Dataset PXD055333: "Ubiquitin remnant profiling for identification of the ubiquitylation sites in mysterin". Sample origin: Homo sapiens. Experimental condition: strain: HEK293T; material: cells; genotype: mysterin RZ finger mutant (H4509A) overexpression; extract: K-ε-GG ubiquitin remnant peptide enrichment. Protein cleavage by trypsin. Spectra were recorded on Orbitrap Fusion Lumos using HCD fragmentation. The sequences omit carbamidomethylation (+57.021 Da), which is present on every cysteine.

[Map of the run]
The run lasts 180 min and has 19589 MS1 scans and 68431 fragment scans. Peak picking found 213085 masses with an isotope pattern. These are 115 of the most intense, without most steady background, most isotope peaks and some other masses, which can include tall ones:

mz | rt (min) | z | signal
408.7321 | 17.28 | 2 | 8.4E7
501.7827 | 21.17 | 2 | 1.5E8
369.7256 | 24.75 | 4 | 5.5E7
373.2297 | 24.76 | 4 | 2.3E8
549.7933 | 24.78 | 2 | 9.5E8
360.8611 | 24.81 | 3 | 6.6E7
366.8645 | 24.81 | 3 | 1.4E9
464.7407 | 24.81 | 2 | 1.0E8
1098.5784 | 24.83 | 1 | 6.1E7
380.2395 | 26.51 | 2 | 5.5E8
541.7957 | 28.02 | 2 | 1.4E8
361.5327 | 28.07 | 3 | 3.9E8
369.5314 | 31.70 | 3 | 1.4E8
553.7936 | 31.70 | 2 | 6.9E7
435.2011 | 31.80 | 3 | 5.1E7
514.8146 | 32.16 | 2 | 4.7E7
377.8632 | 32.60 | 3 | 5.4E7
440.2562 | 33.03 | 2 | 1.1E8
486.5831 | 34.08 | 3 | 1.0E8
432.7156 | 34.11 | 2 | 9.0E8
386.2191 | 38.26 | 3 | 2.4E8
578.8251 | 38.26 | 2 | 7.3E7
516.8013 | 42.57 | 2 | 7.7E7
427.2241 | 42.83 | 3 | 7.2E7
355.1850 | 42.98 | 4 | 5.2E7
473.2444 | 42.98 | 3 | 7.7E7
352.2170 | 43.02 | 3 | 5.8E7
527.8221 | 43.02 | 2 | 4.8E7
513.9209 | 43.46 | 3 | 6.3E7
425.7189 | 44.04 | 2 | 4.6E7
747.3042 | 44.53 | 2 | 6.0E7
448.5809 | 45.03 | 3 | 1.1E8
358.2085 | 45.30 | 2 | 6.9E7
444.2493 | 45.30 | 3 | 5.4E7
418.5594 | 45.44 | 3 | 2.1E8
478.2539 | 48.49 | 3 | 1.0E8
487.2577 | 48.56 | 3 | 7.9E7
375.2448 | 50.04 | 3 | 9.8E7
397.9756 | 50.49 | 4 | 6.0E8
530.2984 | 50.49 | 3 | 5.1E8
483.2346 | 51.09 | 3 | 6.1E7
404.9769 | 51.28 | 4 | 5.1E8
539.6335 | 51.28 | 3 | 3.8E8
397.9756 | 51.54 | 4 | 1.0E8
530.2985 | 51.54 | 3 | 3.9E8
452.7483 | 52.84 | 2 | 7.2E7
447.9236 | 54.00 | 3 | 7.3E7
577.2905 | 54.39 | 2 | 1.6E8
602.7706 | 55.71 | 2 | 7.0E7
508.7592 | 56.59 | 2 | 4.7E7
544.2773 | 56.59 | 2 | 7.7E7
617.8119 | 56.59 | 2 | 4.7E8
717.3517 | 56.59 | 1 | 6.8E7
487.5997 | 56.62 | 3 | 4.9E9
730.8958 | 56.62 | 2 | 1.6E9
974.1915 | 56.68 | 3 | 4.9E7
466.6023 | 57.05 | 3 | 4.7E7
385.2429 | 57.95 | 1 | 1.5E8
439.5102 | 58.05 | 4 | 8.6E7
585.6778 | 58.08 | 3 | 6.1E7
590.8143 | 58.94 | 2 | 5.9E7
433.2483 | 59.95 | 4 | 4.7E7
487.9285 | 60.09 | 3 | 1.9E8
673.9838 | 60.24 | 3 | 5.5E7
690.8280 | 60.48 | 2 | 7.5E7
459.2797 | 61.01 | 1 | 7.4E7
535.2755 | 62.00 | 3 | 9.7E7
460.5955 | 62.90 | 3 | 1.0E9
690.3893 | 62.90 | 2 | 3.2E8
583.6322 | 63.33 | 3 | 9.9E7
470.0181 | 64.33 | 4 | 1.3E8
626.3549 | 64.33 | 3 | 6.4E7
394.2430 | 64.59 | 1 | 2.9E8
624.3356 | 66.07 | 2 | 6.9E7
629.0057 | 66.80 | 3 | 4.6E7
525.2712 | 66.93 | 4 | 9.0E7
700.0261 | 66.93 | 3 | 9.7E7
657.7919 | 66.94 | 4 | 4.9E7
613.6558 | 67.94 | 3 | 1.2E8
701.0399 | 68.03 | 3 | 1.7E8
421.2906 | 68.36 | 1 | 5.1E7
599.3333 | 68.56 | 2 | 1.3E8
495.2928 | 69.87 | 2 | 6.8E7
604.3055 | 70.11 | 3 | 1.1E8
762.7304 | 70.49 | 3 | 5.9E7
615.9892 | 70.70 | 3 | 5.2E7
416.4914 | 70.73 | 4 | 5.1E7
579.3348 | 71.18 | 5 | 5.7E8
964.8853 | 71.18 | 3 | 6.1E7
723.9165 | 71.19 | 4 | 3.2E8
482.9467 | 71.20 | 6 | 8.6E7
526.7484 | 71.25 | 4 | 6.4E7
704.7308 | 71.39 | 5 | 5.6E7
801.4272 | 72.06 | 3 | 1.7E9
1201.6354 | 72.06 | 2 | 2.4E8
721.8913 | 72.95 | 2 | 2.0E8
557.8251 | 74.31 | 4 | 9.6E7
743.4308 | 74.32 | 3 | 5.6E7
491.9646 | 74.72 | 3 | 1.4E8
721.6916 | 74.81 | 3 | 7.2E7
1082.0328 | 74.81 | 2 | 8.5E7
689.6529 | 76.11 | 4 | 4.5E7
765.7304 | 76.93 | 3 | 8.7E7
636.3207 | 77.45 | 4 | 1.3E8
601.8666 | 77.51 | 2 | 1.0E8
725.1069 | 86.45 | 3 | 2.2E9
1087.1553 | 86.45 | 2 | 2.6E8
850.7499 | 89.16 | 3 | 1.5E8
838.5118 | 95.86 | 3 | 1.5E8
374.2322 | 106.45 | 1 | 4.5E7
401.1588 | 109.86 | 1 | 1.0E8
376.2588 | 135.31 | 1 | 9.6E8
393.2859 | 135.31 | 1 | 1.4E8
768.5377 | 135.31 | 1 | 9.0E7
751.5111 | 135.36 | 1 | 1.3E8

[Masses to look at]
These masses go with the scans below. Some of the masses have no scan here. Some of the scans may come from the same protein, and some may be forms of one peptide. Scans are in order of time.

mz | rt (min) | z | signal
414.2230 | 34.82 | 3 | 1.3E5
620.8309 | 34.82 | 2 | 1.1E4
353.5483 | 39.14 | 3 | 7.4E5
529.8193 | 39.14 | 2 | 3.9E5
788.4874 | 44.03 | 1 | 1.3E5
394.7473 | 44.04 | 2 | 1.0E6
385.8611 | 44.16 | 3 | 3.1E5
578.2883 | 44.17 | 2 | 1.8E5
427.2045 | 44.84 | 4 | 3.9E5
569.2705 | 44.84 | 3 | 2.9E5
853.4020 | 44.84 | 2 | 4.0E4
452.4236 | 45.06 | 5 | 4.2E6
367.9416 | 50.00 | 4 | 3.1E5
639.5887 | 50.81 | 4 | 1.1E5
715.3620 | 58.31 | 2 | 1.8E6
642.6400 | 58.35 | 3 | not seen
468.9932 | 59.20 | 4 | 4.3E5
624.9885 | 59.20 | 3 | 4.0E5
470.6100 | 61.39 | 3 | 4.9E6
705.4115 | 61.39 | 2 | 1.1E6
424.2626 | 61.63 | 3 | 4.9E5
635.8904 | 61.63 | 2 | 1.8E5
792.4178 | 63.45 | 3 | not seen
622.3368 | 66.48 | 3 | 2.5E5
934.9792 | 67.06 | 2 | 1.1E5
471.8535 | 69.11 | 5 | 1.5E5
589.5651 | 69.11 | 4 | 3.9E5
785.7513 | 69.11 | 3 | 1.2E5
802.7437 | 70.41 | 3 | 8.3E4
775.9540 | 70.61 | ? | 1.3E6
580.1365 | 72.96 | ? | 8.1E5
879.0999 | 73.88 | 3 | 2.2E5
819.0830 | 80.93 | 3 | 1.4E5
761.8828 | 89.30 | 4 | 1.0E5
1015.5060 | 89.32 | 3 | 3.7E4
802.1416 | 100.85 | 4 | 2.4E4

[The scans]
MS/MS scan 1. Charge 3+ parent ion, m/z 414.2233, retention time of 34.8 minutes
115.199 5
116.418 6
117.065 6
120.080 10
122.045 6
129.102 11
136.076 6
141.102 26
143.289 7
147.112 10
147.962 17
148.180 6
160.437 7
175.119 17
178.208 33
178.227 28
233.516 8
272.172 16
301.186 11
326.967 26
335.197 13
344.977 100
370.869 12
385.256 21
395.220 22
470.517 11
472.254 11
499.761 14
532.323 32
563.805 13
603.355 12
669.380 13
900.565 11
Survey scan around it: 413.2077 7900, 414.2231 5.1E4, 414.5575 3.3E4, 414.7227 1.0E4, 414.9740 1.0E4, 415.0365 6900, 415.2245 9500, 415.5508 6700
Peptide matches:
  K[GG]NSQHFLPR [very strong]
Protein: DNA replication complex GINS protein PSF1 (GINS1, Q14691)
Peak identities:
Imm-F	120.080
y1	175.119
y2	272.172
y5^2	335.197
y3	385.256
y8^2	499.761
y4	532.323
y5	669.380

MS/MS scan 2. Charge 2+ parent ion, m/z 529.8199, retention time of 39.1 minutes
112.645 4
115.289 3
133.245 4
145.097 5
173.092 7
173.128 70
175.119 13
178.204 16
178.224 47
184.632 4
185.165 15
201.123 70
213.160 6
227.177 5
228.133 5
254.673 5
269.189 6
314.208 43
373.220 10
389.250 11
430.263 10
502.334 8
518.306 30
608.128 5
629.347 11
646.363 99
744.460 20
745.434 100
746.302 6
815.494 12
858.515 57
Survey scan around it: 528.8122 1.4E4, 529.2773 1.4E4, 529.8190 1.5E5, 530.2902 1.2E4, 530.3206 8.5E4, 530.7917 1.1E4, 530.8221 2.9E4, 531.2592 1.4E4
Peptide matches:
  SLLVQTK[GG]R [very strong]
Protein: Large ribosomal subunit protein uL3 (RPL3, P39023)
Peak identities:
a2	173.128
y1	175.119
internal-LV-28	185.165
b2	201.123
internal-LV	213.160
internal-LL	227.177
internal-VQ	228.133
b3	314.208
y5^2	373.220
y3	518.306
y4	646.363
y5	745.434
y6	858.515

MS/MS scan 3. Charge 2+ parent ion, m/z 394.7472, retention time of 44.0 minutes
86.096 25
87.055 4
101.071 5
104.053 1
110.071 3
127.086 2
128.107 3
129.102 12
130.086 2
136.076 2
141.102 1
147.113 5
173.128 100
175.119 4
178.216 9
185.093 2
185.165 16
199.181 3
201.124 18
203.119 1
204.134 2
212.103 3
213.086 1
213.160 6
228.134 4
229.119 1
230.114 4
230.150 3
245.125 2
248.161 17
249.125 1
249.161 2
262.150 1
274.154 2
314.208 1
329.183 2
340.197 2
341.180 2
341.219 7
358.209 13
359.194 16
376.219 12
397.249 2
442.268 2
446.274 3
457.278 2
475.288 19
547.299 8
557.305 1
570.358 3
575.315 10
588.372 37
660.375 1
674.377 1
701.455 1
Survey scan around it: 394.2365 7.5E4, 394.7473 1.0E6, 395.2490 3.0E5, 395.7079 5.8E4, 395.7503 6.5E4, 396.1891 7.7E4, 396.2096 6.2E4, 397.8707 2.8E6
Relative to scan 2, the neutral mass is about 270.15 Da lighter. The peaks in common include scan 2's b2 and b3. Moved by the same mass: that scan's y3 to 248.161 (y2 here), y4 to 376.219 (y3 here), y5 to 475.288 (y4 here), y6 to 588.372 (y5 here).
Peptide matches:
  SLLVQTK [strong]
Protein: Large ribosomal subunit protein uL3 (RPL3, P39023)
Peak identities:
Imm-L/I	86.096
Imm-Q	101.071
y1-18	129.102
y1-17	130.086
y1	147.113
a2	173.128
internal-LV-28	185.165
b2	201.124
internal-QT-18	212.103
internal-LV	213.160
internal-VQ	228.134
internal-QT	230.114
y2-18	230.150
y2	248.161
b3	314.208
internal-VQT	329.183
internal-LVQ	341.219
y3-18	358.209
y3-17	359.194
y3	376.219
internal-LVQT	442.268
y4-18	457.278
y4	475.288
y5-18	570.358
y5	588.372
y6	701.455

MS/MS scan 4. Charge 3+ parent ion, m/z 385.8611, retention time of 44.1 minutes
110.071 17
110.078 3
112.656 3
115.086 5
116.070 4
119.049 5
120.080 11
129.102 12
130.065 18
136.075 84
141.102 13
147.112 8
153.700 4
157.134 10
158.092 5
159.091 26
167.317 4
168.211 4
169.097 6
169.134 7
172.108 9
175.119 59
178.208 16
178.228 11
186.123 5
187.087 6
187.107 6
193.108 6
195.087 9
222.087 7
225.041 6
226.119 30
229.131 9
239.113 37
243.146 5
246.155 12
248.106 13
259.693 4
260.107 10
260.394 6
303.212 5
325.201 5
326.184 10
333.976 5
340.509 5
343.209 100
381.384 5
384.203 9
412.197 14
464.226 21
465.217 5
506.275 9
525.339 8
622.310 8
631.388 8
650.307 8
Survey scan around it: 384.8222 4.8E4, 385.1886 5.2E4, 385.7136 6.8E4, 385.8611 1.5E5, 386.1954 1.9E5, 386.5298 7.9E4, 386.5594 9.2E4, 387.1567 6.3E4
Peptide matches:
  THPQWYPAR [very strong]
Protein: Very-long-chain enoyl-CoA reductase (TECR, Q9NZ01)
Peak identities:
Imm-H	110.071
Imm-Y	136.075
internal-PA-28	141.102
y1-17	158.092
Imm-W	159.091
internal-PA	169.097
y3^2	172.108
y1	175.119
internal-PQ	226.119
y2-17	229.131
b2	239.113
y2	246.155
y3-18	325.201
y3-17	326.184
y3	343.209
internal-PQW	412.197
b4	464.226
y4	506.275
a5	622.310
b5	650.307

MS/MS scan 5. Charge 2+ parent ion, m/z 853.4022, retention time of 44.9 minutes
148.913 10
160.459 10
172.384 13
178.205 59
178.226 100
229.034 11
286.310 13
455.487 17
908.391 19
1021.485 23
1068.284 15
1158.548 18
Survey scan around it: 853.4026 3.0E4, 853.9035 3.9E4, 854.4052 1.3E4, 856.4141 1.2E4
Peptide matches:
  TVFAEHISDECK[GG]R [strong]
Protein: Large ribosomal subunit protein uL3 (RPL3, P39023)
Peak identities:
y6	908.391
y7	1021.485
y8	1158.548

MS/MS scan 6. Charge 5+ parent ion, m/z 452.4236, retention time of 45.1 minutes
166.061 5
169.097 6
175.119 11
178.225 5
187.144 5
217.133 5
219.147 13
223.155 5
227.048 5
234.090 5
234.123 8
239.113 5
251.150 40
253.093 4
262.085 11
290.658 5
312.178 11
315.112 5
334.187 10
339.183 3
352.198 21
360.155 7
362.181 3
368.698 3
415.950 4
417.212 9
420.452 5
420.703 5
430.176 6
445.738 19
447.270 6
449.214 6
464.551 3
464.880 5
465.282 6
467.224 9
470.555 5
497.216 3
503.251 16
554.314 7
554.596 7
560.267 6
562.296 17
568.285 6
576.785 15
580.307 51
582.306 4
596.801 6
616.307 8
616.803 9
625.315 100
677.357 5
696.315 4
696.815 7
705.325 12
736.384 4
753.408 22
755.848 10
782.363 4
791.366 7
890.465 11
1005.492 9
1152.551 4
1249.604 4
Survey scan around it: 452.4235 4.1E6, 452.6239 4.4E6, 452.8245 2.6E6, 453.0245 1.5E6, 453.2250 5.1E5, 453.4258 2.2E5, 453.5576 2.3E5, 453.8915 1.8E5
Peptide matches: unassigned

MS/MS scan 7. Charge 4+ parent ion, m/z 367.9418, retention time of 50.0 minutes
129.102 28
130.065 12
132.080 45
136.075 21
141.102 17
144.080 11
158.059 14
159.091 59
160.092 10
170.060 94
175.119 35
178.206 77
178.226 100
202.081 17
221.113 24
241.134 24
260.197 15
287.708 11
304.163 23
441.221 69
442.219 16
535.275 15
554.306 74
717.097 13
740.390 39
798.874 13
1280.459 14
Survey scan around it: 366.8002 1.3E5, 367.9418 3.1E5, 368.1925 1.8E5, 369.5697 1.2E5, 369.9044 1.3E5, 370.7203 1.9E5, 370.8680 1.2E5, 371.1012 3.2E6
Peptide matches:
  WVSNK[GG]WLHER [very strong]
Protein: Prolyl 4-hydroxylase subunit alpha-1 (P4HA1, P13674)
Peak identities:
Imm-W	159.091
Imm-W iso1	160.092
y1	175.119
y3^2	221.113
y2	304.163
y3	441.221
y4	554.306
y5	740.390

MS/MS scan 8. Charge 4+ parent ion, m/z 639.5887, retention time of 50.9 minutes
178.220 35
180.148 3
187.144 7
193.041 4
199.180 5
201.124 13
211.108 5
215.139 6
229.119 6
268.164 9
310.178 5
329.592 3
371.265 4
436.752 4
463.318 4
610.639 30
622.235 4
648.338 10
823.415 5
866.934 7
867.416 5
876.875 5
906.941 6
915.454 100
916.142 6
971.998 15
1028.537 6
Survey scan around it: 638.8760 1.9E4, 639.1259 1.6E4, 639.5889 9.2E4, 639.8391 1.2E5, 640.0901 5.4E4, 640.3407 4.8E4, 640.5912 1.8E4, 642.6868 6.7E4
Peptide matches:
  EVVATLLPSAK[GG]EQQKEEEEKR [very weak]
  EVVATLLPSAKEQQK[GG]EEEEKR [very weak]
  EVVATLLPSAKEQQKEEEEK[GG]R [very weak]
These differ only in where the modification sits.
Protein: Motile sperm domain-containing protein 1 (MOSPD1, Q9UJG1)
Peak identities (top candidate):
internal-TL-28	187.144
a2	201.124
b2-18	211.108
internal-TL	215.139
b2	229.119
b3-18	310.178
y14^3	610.639
y15^3	648.338
y12^2	823.415
y13^2	866.934
y14-17^2	906.941
y14^2	915.454
y15^2	971.998
y16^2	1028.537

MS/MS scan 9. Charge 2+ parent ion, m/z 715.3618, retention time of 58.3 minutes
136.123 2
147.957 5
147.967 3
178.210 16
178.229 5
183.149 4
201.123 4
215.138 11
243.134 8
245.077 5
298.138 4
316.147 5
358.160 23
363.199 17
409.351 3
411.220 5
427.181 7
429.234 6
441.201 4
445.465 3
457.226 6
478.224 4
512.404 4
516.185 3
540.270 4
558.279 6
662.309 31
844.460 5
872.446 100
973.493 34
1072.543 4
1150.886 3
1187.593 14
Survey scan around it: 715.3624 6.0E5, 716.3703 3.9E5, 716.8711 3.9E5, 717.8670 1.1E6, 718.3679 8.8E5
Peptide matches:
  IEDVTPIPSDSTR [very strong]
Protein: Small ribosomal subunit protein uS11 (RPS14, P62263)
Peak identities:
internal-VT	201.123
a2	215.138
b2	243.134
internal-ED	245.077
internal-DVT-18	298.138
internal-DVT	316.147
b3	358.160
y3	363.199
a4	429.234
b4	457.226
y4	478.224
b5-18	540.270
b5	558.279
y6	662.309
y8	872.446
y9	973.493
y11	1187.593

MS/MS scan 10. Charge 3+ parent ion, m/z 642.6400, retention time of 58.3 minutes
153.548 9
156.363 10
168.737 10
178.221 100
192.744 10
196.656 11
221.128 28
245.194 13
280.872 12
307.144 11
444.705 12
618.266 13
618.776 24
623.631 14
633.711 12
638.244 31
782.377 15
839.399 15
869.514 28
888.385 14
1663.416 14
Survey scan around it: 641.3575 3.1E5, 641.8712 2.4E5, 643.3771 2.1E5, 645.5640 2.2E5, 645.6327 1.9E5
Peptide matches:
  TFK[GG]TVFAEHISDECK [strong]
Protein: Large ribosomal subunit protein uL3 (RPL3, P39023)
Peak identities:
a2	221.128
y2	307.144
y10^2	618.266
y5	638.244
y13^2	839.399
y7	888.385

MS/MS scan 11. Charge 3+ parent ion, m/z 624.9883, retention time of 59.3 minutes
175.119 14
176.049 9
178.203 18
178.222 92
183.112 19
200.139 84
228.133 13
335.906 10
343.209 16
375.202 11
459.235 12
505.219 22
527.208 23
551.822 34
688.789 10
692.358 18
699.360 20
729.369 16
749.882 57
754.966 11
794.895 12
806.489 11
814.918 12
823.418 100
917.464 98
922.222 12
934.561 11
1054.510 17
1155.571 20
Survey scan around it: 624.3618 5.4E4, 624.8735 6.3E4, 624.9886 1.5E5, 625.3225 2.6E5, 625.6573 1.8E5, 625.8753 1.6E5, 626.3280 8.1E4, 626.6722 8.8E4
Peptide matches:
  NLFTK[GG]THPQWYPAR [very strong]
Protein: Very-long-chain enoyl-CoA reductase (TECR, Q9NZ01)
Peak identities:
y1	175.119
a2	200.139
b2	228.133
y3	343.209
b3	375.202
y7^2	459.235
y5	692.358
y10^2	699.360
y11^2	749.882
y12^2	823.418
y7	917.464
y9	1155.571

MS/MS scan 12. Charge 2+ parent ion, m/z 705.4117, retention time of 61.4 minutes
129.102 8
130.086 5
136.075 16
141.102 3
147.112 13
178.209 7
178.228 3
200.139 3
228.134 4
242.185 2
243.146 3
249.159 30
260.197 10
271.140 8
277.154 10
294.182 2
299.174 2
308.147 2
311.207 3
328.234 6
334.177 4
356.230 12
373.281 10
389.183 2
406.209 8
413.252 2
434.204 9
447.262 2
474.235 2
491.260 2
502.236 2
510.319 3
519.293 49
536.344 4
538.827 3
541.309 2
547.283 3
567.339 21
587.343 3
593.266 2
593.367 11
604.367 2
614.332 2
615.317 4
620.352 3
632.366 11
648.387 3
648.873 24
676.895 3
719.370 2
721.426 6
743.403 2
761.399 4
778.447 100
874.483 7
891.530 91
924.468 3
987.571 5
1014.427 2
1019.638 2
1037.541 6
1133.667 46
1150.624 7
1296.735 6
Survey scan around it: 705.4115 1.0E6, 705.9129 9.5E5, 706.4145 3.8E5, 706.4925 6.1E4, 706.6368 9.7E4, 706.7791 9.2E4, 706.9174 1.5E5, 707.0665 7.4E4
Peptide matches:
  IYK[GG]IGQGYLIK [very strong]
Protein: Large ribosomal subunit protein uL3 (RPL3, P39023)
Peak identities:
y1-18	129.102
y1-17	130.086
Imm-Y	136.075
y1	147.112
y2-18	242.185
a2	249.159
y2	260.197
b2	277.154
internal-IGQ	299.174
internal-K[GG]I-28	328.234
internal-GYL	334.177
internal-K[GG]I	356.230
y3	373.281
internal-YK[GG]	406.209
internal-K[GG]IG	413.252
internal-GYLI	447.262
b3	519.293
y4	536.344
internal-K[GG]IGQ	541.309
y9^2	567.339
y5	593.367
y10^2	648.873
y6	721.426
y7	778.447
b7	874.483
y8	891.530
b8	1037.541
y9	1133.667
b9	1150.624
y10	1296.735

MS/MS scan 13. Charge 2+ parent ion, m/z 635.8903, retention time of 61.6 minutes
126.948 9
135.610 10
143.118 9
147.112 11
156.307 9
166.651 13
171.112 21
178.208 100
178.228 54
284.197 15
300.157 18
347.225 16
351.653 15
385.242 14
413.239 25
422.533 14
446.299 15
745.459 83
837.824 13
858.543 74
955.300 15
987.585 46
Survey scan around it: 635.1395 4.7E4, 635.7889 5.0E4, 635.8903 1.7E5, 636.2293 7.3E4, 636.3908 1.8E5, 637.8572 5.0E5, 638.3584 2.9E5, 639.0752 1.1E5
Peptide matches:
  LGLELGK[GG]VVTK [very strong]
Protein: Ribose-phosphate pyrophosphokinase 1 (PRPS1, P60891) (or a close relative)
Peak identities:
a2	143.118
y1	147.112
b2	171.112
b3	284.197
internal-GLE	300.157
y3	347.225
b4	413.239
y4	446.299
y6	745.459
y7	858.543
y8	987.585

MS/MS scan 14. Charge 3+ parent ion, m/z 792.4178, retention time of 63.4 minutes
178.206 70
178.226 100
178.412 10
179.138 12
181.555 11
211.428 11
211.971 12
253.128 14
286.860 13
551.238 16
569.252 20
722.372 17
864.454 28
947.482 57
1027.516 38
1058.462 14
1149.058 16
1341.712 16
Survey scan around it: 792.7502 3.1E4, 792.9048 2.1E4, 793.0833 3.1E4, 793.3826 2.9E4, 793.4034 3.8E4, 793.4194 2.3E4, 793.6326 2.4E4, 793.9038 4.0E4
Peptide matches: not identified

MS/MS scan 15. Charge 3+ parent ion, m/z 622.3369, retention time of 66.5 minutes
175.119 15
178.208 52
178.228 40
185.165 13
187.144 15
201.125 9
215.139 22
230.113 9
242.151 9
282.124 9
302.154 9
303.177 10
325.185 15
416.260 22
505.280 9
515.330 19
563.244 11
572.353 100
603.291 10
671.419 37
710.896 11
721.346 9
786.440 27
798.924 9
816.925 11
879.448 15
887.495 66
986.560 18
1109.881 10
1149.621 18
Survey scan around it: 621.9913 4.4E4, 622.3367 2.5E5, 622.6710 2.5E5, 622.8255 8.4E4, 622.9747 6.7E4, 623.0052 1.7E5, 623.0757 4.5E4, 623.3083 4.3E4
Peptide matches:
  ITQMK[GG]YVTDVGVLQR [very strong]
Protein: Cell division control protein 45 homolog (CDC45, O75419)
Peak identities:
y1	175.119
a2	187.144
internal-VT	201.125
b2	215.139
internal-TQ	230.113
internal-LQ	242.151
y2	303.177
b3-18	325.185
y3	416.260
y4	515.330
y5	572.353
internal-TQMK[GG]	603.291
y6	671.419
y7	786.440
y13-18^2	816.925
y8	887.495
y9	986.560
y10	1149.621

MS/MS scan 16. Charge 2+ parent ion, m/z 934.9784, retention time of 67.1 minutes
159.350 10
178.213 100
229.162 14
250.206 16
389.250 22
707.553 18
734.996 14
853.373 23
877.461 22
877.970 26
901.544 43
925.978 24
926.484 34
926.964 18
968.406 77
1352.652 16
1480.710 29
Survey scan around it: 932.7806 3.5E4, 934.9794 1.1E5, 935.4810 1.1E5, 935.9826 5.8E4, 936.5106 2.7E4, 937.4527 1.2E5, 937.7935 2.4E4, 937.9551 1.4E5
Peptide matches: not identified

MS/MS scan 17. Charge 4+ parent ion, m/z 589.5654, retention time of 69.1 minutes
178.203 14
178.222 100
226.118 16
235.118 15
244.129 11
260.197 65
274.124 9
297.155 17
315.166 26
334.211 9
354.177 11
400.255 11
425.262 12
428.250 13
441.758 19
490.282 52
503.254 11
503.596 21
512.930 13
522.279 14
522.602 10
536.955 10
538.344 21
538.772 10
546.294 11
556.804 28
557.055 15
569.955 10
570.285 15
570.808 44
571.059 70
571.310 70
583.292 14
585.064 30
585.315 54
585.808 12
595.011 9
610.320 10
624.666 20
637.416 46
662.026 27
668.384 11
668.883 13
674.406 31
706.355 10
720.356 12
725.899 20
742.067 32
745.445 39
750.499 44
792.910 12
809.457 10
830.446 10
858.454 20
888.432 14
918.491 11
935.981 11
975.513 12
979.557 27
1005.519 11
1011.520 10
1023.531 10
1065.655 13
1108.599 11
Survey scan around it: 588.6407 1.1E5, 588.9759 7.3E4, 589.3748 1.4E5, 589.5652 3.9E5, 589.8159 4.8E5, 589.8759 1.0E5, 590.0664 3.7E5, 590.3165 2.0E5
Peptide matches:
  EK[GG]LCFLDKVEPHATIAEIK [very strong]
Protein: Very-long-chain enoyl-CoA reductase (TECR, Q9NZ01)
Peak identities:
y2	260.197
b2-18	354.177
y8^2	441.758
y9^2	490.282
y10-17^2	546.294
p-18^4	585.064
p-18^4 iso1	585.315
y17^3	662.026
y12^2	668.384
y12^2 iso1	668.883
y6	674.406
y13^2	725.899
y7	745.445
b6-17	888.432
y16^2	935.981
y9	979.557
y10	1108.599

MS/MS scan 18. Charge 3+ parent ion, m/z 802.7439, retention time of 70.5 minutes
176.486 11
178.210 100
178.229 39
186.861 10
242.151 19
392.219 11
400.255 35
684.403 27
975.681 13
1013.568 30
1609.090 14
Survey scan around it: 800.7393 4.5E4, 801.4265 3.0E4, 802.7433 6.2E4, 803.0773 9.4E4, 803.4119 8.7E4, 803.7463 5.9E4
Peptide matches:
  LQDTYNLDTDTISK[GG]GNLPGVK [weak]
Protein: Prolyl 4-hydroxylase subunit alpha-1 (P4HA1, P13674), if the peptide is right
Peak identities:
b2	242.151
y4	400.255
y7	684.403
y9	1013.568

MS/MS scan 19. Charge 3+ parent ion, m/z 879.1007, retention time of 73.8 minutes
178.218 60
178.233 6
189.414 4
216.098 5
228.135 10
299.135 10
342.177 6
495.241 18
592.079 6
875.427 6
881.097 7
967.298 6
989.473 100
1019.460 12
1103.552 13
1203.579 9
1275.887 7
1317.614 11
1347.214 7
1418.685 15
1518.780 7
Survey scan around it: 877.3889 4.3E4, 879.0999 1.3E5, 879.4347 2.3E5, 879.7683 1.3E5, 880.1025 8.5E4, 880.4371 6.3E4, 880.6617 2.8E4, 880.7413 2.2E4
Peptide matches:
  INNACFEAVVVTNTIPQEDK[GG]MK [weak]
Protein: Ribose-phosphate pyrophosphokinase 1 (PRPS1, P60891), if the peptide is right
Peak identities:
internal-TN	216.098
b2	228.135
b3	342.177
y7^2	495.241
y7	989.473
b9	1019.460
y11	1418.685

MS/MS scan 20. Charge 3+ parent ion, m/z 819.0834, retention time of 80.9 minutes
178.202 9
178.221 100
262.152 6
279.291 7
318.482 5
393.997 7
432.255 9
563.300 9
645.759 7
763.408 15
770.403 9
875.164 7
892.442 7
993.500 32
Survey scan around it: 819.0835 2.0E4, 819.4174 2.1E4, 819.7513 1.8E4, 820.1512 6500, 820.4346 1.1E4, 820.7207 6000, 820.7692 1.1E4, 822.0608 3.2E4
Peptide matches:
  TTK[GG]ESLAQTSSTITESLMGISR [strong]
Protein: Vesicle transport protein SEC20 (BNIP1, Q12981)
Peak identities:
y2	262.152
y4	432.255
y5	563.300
y7	763.408
y8	892.442
y9	993.500

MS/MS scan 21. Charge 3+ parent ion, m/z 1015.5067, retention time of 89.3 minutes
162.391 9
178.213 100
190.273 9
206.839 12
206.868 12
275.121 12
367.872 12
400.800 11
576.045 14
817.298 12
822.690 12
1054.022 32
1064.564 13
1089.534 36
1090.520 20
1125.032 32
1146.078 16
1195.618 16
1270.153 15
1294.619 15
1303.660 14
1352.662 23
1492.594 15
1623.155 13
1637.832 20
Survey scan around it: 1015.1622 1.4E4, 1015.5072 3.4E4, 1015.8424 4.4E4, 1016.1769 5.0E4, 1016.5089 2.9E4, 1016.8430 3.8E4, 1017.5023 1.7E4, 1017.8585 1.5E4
Peptide matches:
  FMQTFVLAPEGSVANK[GG]FYVHNDIFR [weak]
Protein: Ras GTPase-activating protein-binding protein 1 (G3BP1, Q13283), if the peptide is right
Peak identities:
y17^2	1054.022
y18^2	1089.534
y19^2	1146.078
y20^2	1195.618
y12	1637.832

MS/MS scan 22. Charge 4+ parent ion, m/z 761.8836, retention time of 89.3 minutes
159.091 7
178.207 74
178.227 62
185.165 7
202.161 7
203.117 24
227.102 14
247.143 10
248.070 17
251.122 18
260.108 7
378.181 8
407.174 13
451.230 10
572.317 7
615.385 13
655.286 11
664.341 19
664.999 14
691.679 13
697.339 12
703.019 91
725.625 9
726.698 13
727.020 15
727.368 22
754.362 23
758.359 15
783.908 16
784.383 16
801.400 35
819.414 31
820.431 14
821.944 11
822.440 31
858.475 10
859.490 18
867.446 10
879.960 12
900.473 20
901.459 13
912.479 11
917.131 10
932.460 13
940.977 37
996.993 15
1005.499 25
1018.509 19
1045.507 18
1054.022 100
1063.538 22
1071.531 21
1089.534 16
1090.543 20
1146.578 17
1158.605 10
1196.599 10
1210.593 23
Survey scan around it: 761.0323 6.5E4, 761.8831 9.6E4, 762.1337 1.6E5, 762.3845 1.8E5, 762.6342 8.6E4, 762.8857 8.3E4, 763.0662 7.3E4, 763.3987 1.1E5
Peptide matches:
  FMQTFVLAPEGSVANK[GG]FYVHNDIFR [very strong]
Protein: Ras GTPase-activating protein-binding protein 1 (G3BP1, Q13283)
Peak identities:
internal-PE	227.102
internal-FV	247.143
a2	251.122
internal-MQ	260.108
b3	407.174
b5	655.286
y5	664.341
y17^3	703.019
y18^3	726.698
b6	754.362
y11^2	783.908
y6-17	784.383
y6	801.400
y12^2	819.414
b7	867.446
y7	900.473
y14^2	912.479
y15-17^2	932.460
y15^2	940.977
y16-17^2	996.993
y16^2	1005.499
b9-17	1018.509
y8-18	1045.507
y17^2	1054.022
y8	1063.538
y18^2	1089.534
b10-18	1146.578
y9	1210.593

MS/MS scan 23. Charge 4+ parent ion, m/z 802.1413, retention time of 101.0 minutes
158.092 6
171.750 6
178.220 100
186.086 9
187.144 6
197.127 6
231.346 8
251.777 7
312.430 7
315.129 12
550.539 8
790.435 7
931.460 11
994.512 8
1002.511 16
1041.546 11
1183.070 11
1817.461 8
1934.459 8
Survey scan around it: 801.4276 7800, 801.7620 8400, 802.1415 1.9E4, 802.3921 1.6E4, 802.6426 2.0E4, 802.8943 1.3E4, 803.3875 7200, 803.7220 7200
Peptide matches:
  NAEIGNK[GG]DFELDVLEEAYTTEHWLVR [weak]
Protein: Dolichyl-diphosphooligosaccharide--protein glycosyltransferase subunit STT3A (STT3A, P46977), if the peptide is right
Peak identities:
a2	158.092
b2	186.086
b3	315.129
y8	1041.546
y19^2	1183.070

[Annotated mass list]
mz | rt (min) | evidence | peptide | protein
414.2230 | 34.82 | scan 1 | K[GG]NSQHFLPR | GINS1
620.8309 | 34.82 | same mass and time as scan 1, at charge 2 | K[GG]NSQHFLPR | GINS1
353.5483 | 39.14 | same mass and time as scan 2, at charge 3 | SLLVQTK[GG]R | RPL3
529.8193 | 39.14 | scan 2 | SLLVQTK[GG]R | RPL3
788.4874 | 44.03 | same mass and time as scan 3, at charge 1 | SLLVQTK | RPL3
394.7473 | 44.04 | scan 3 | SLLVQTK | RPL3
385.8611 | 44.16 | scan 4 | THPQWYPAR | TECR
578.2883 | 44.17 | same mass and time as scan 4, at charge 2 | THPQWYPAR | TECR
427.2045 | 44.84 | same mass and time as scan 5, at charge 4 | TVFAEHISDECK[GG]R | RPL3
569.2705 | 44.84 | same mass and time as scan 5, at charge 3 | TVFAEHISDECK[GG]R | RPL3
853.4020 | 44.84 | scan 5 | TVFAEHISDECK[GG]R | RPL3
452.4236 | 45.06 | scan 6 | unknown | -
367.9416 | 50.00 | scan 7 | WVSNK[GG]WLHER | P4HA1
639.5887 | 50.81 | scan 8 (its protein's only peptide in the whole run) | EVVATLLPSAK[GG]EQQKEEEEKR (site uncertain) | MOSPD1 (rests on one peptide)
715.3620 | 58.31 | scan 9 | IEDVTPIPSDSTR | RPS14
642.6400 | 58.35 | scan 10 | TFK[GG]TVFAEHISDECK | RPL3
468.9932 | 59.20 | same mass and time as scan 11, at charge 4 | NLFTK[GG]THPQWYPAR | TECR
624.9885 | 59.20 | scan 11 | NLFTK[GG]THPQWYPAR | TECR
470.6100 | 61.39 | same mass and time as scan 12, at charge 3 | IYK[GG]IGQGYLIK | RPL3
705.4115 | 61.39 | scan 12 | IYK[GG]IGQGYLIK | RPL3
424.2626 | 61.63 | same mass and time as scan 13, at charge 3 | LGLELGK[GG]VVTK | PRPS1 (or a close relative)
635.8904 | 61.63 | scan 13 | LGLELGK[GG]VVTK | PRPS1 (or a close relative)
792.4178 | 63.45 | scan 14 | unknown | -
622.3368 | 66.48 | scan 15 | ITQMK[GG]YVTDVGVLQR | CDC45
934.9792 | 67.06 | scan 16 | unknown | -
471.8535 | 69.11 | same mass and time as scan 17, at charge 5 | EK[GG]LCFLDKVEPHATIAEIK | TECR
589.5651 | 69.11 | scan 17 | EK[GG]LCFLDKVEPHATIAEIK | TECR
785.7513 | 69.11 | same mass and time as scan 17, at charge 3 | EK[GG]LCFLDKVEPHATIAEIK | TECR
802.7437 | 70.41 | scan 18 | LQDTYNLDTDTISK[GG]GNLPGVK (uncertain) | P4HA1, if the peptide is right
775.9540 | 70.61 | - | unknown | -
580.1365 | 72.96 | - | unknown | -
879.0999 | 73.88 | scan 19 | INNACFEAVVVTNTIPQEDK[GG]MK (uncertain) | PRPS1, if the peptide is right
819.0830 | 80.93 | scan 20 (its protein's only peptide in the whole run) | TTK[GG]ESLAQTSSTITESLMGISR | BNIP1 (rests on one peptide)
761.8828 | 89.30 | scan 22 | FMQTFVLAPEGSVANK[GG]FYVHNDIFR | G3BP1
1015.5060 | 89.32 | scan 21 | FMQTFVLAPEGSVANK[GG]FYVHNDIFR (uncertain) | G3BP1, if the peptide is right
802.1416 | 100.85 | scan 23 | NAEIGNK[GG]DFELDVLEEAYTTEHWLVR (uncertain) | STT3A, if the peptide is right

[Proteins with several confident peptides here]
- Scans 2, 3, 5, 10 and 12: 5 peptides of Large ribosomal subunit protein uL3 (RPL3, P39023). These scans cover residues 101-116, 284-294 and 350-357 of its 403 residues.
- Scans 4, 11 and 17: 3 peptides of Very-long-chain enoyl-CoA reductase (TECR, Q9NZ01). These scans cover residues 15-47 of its 308 residues.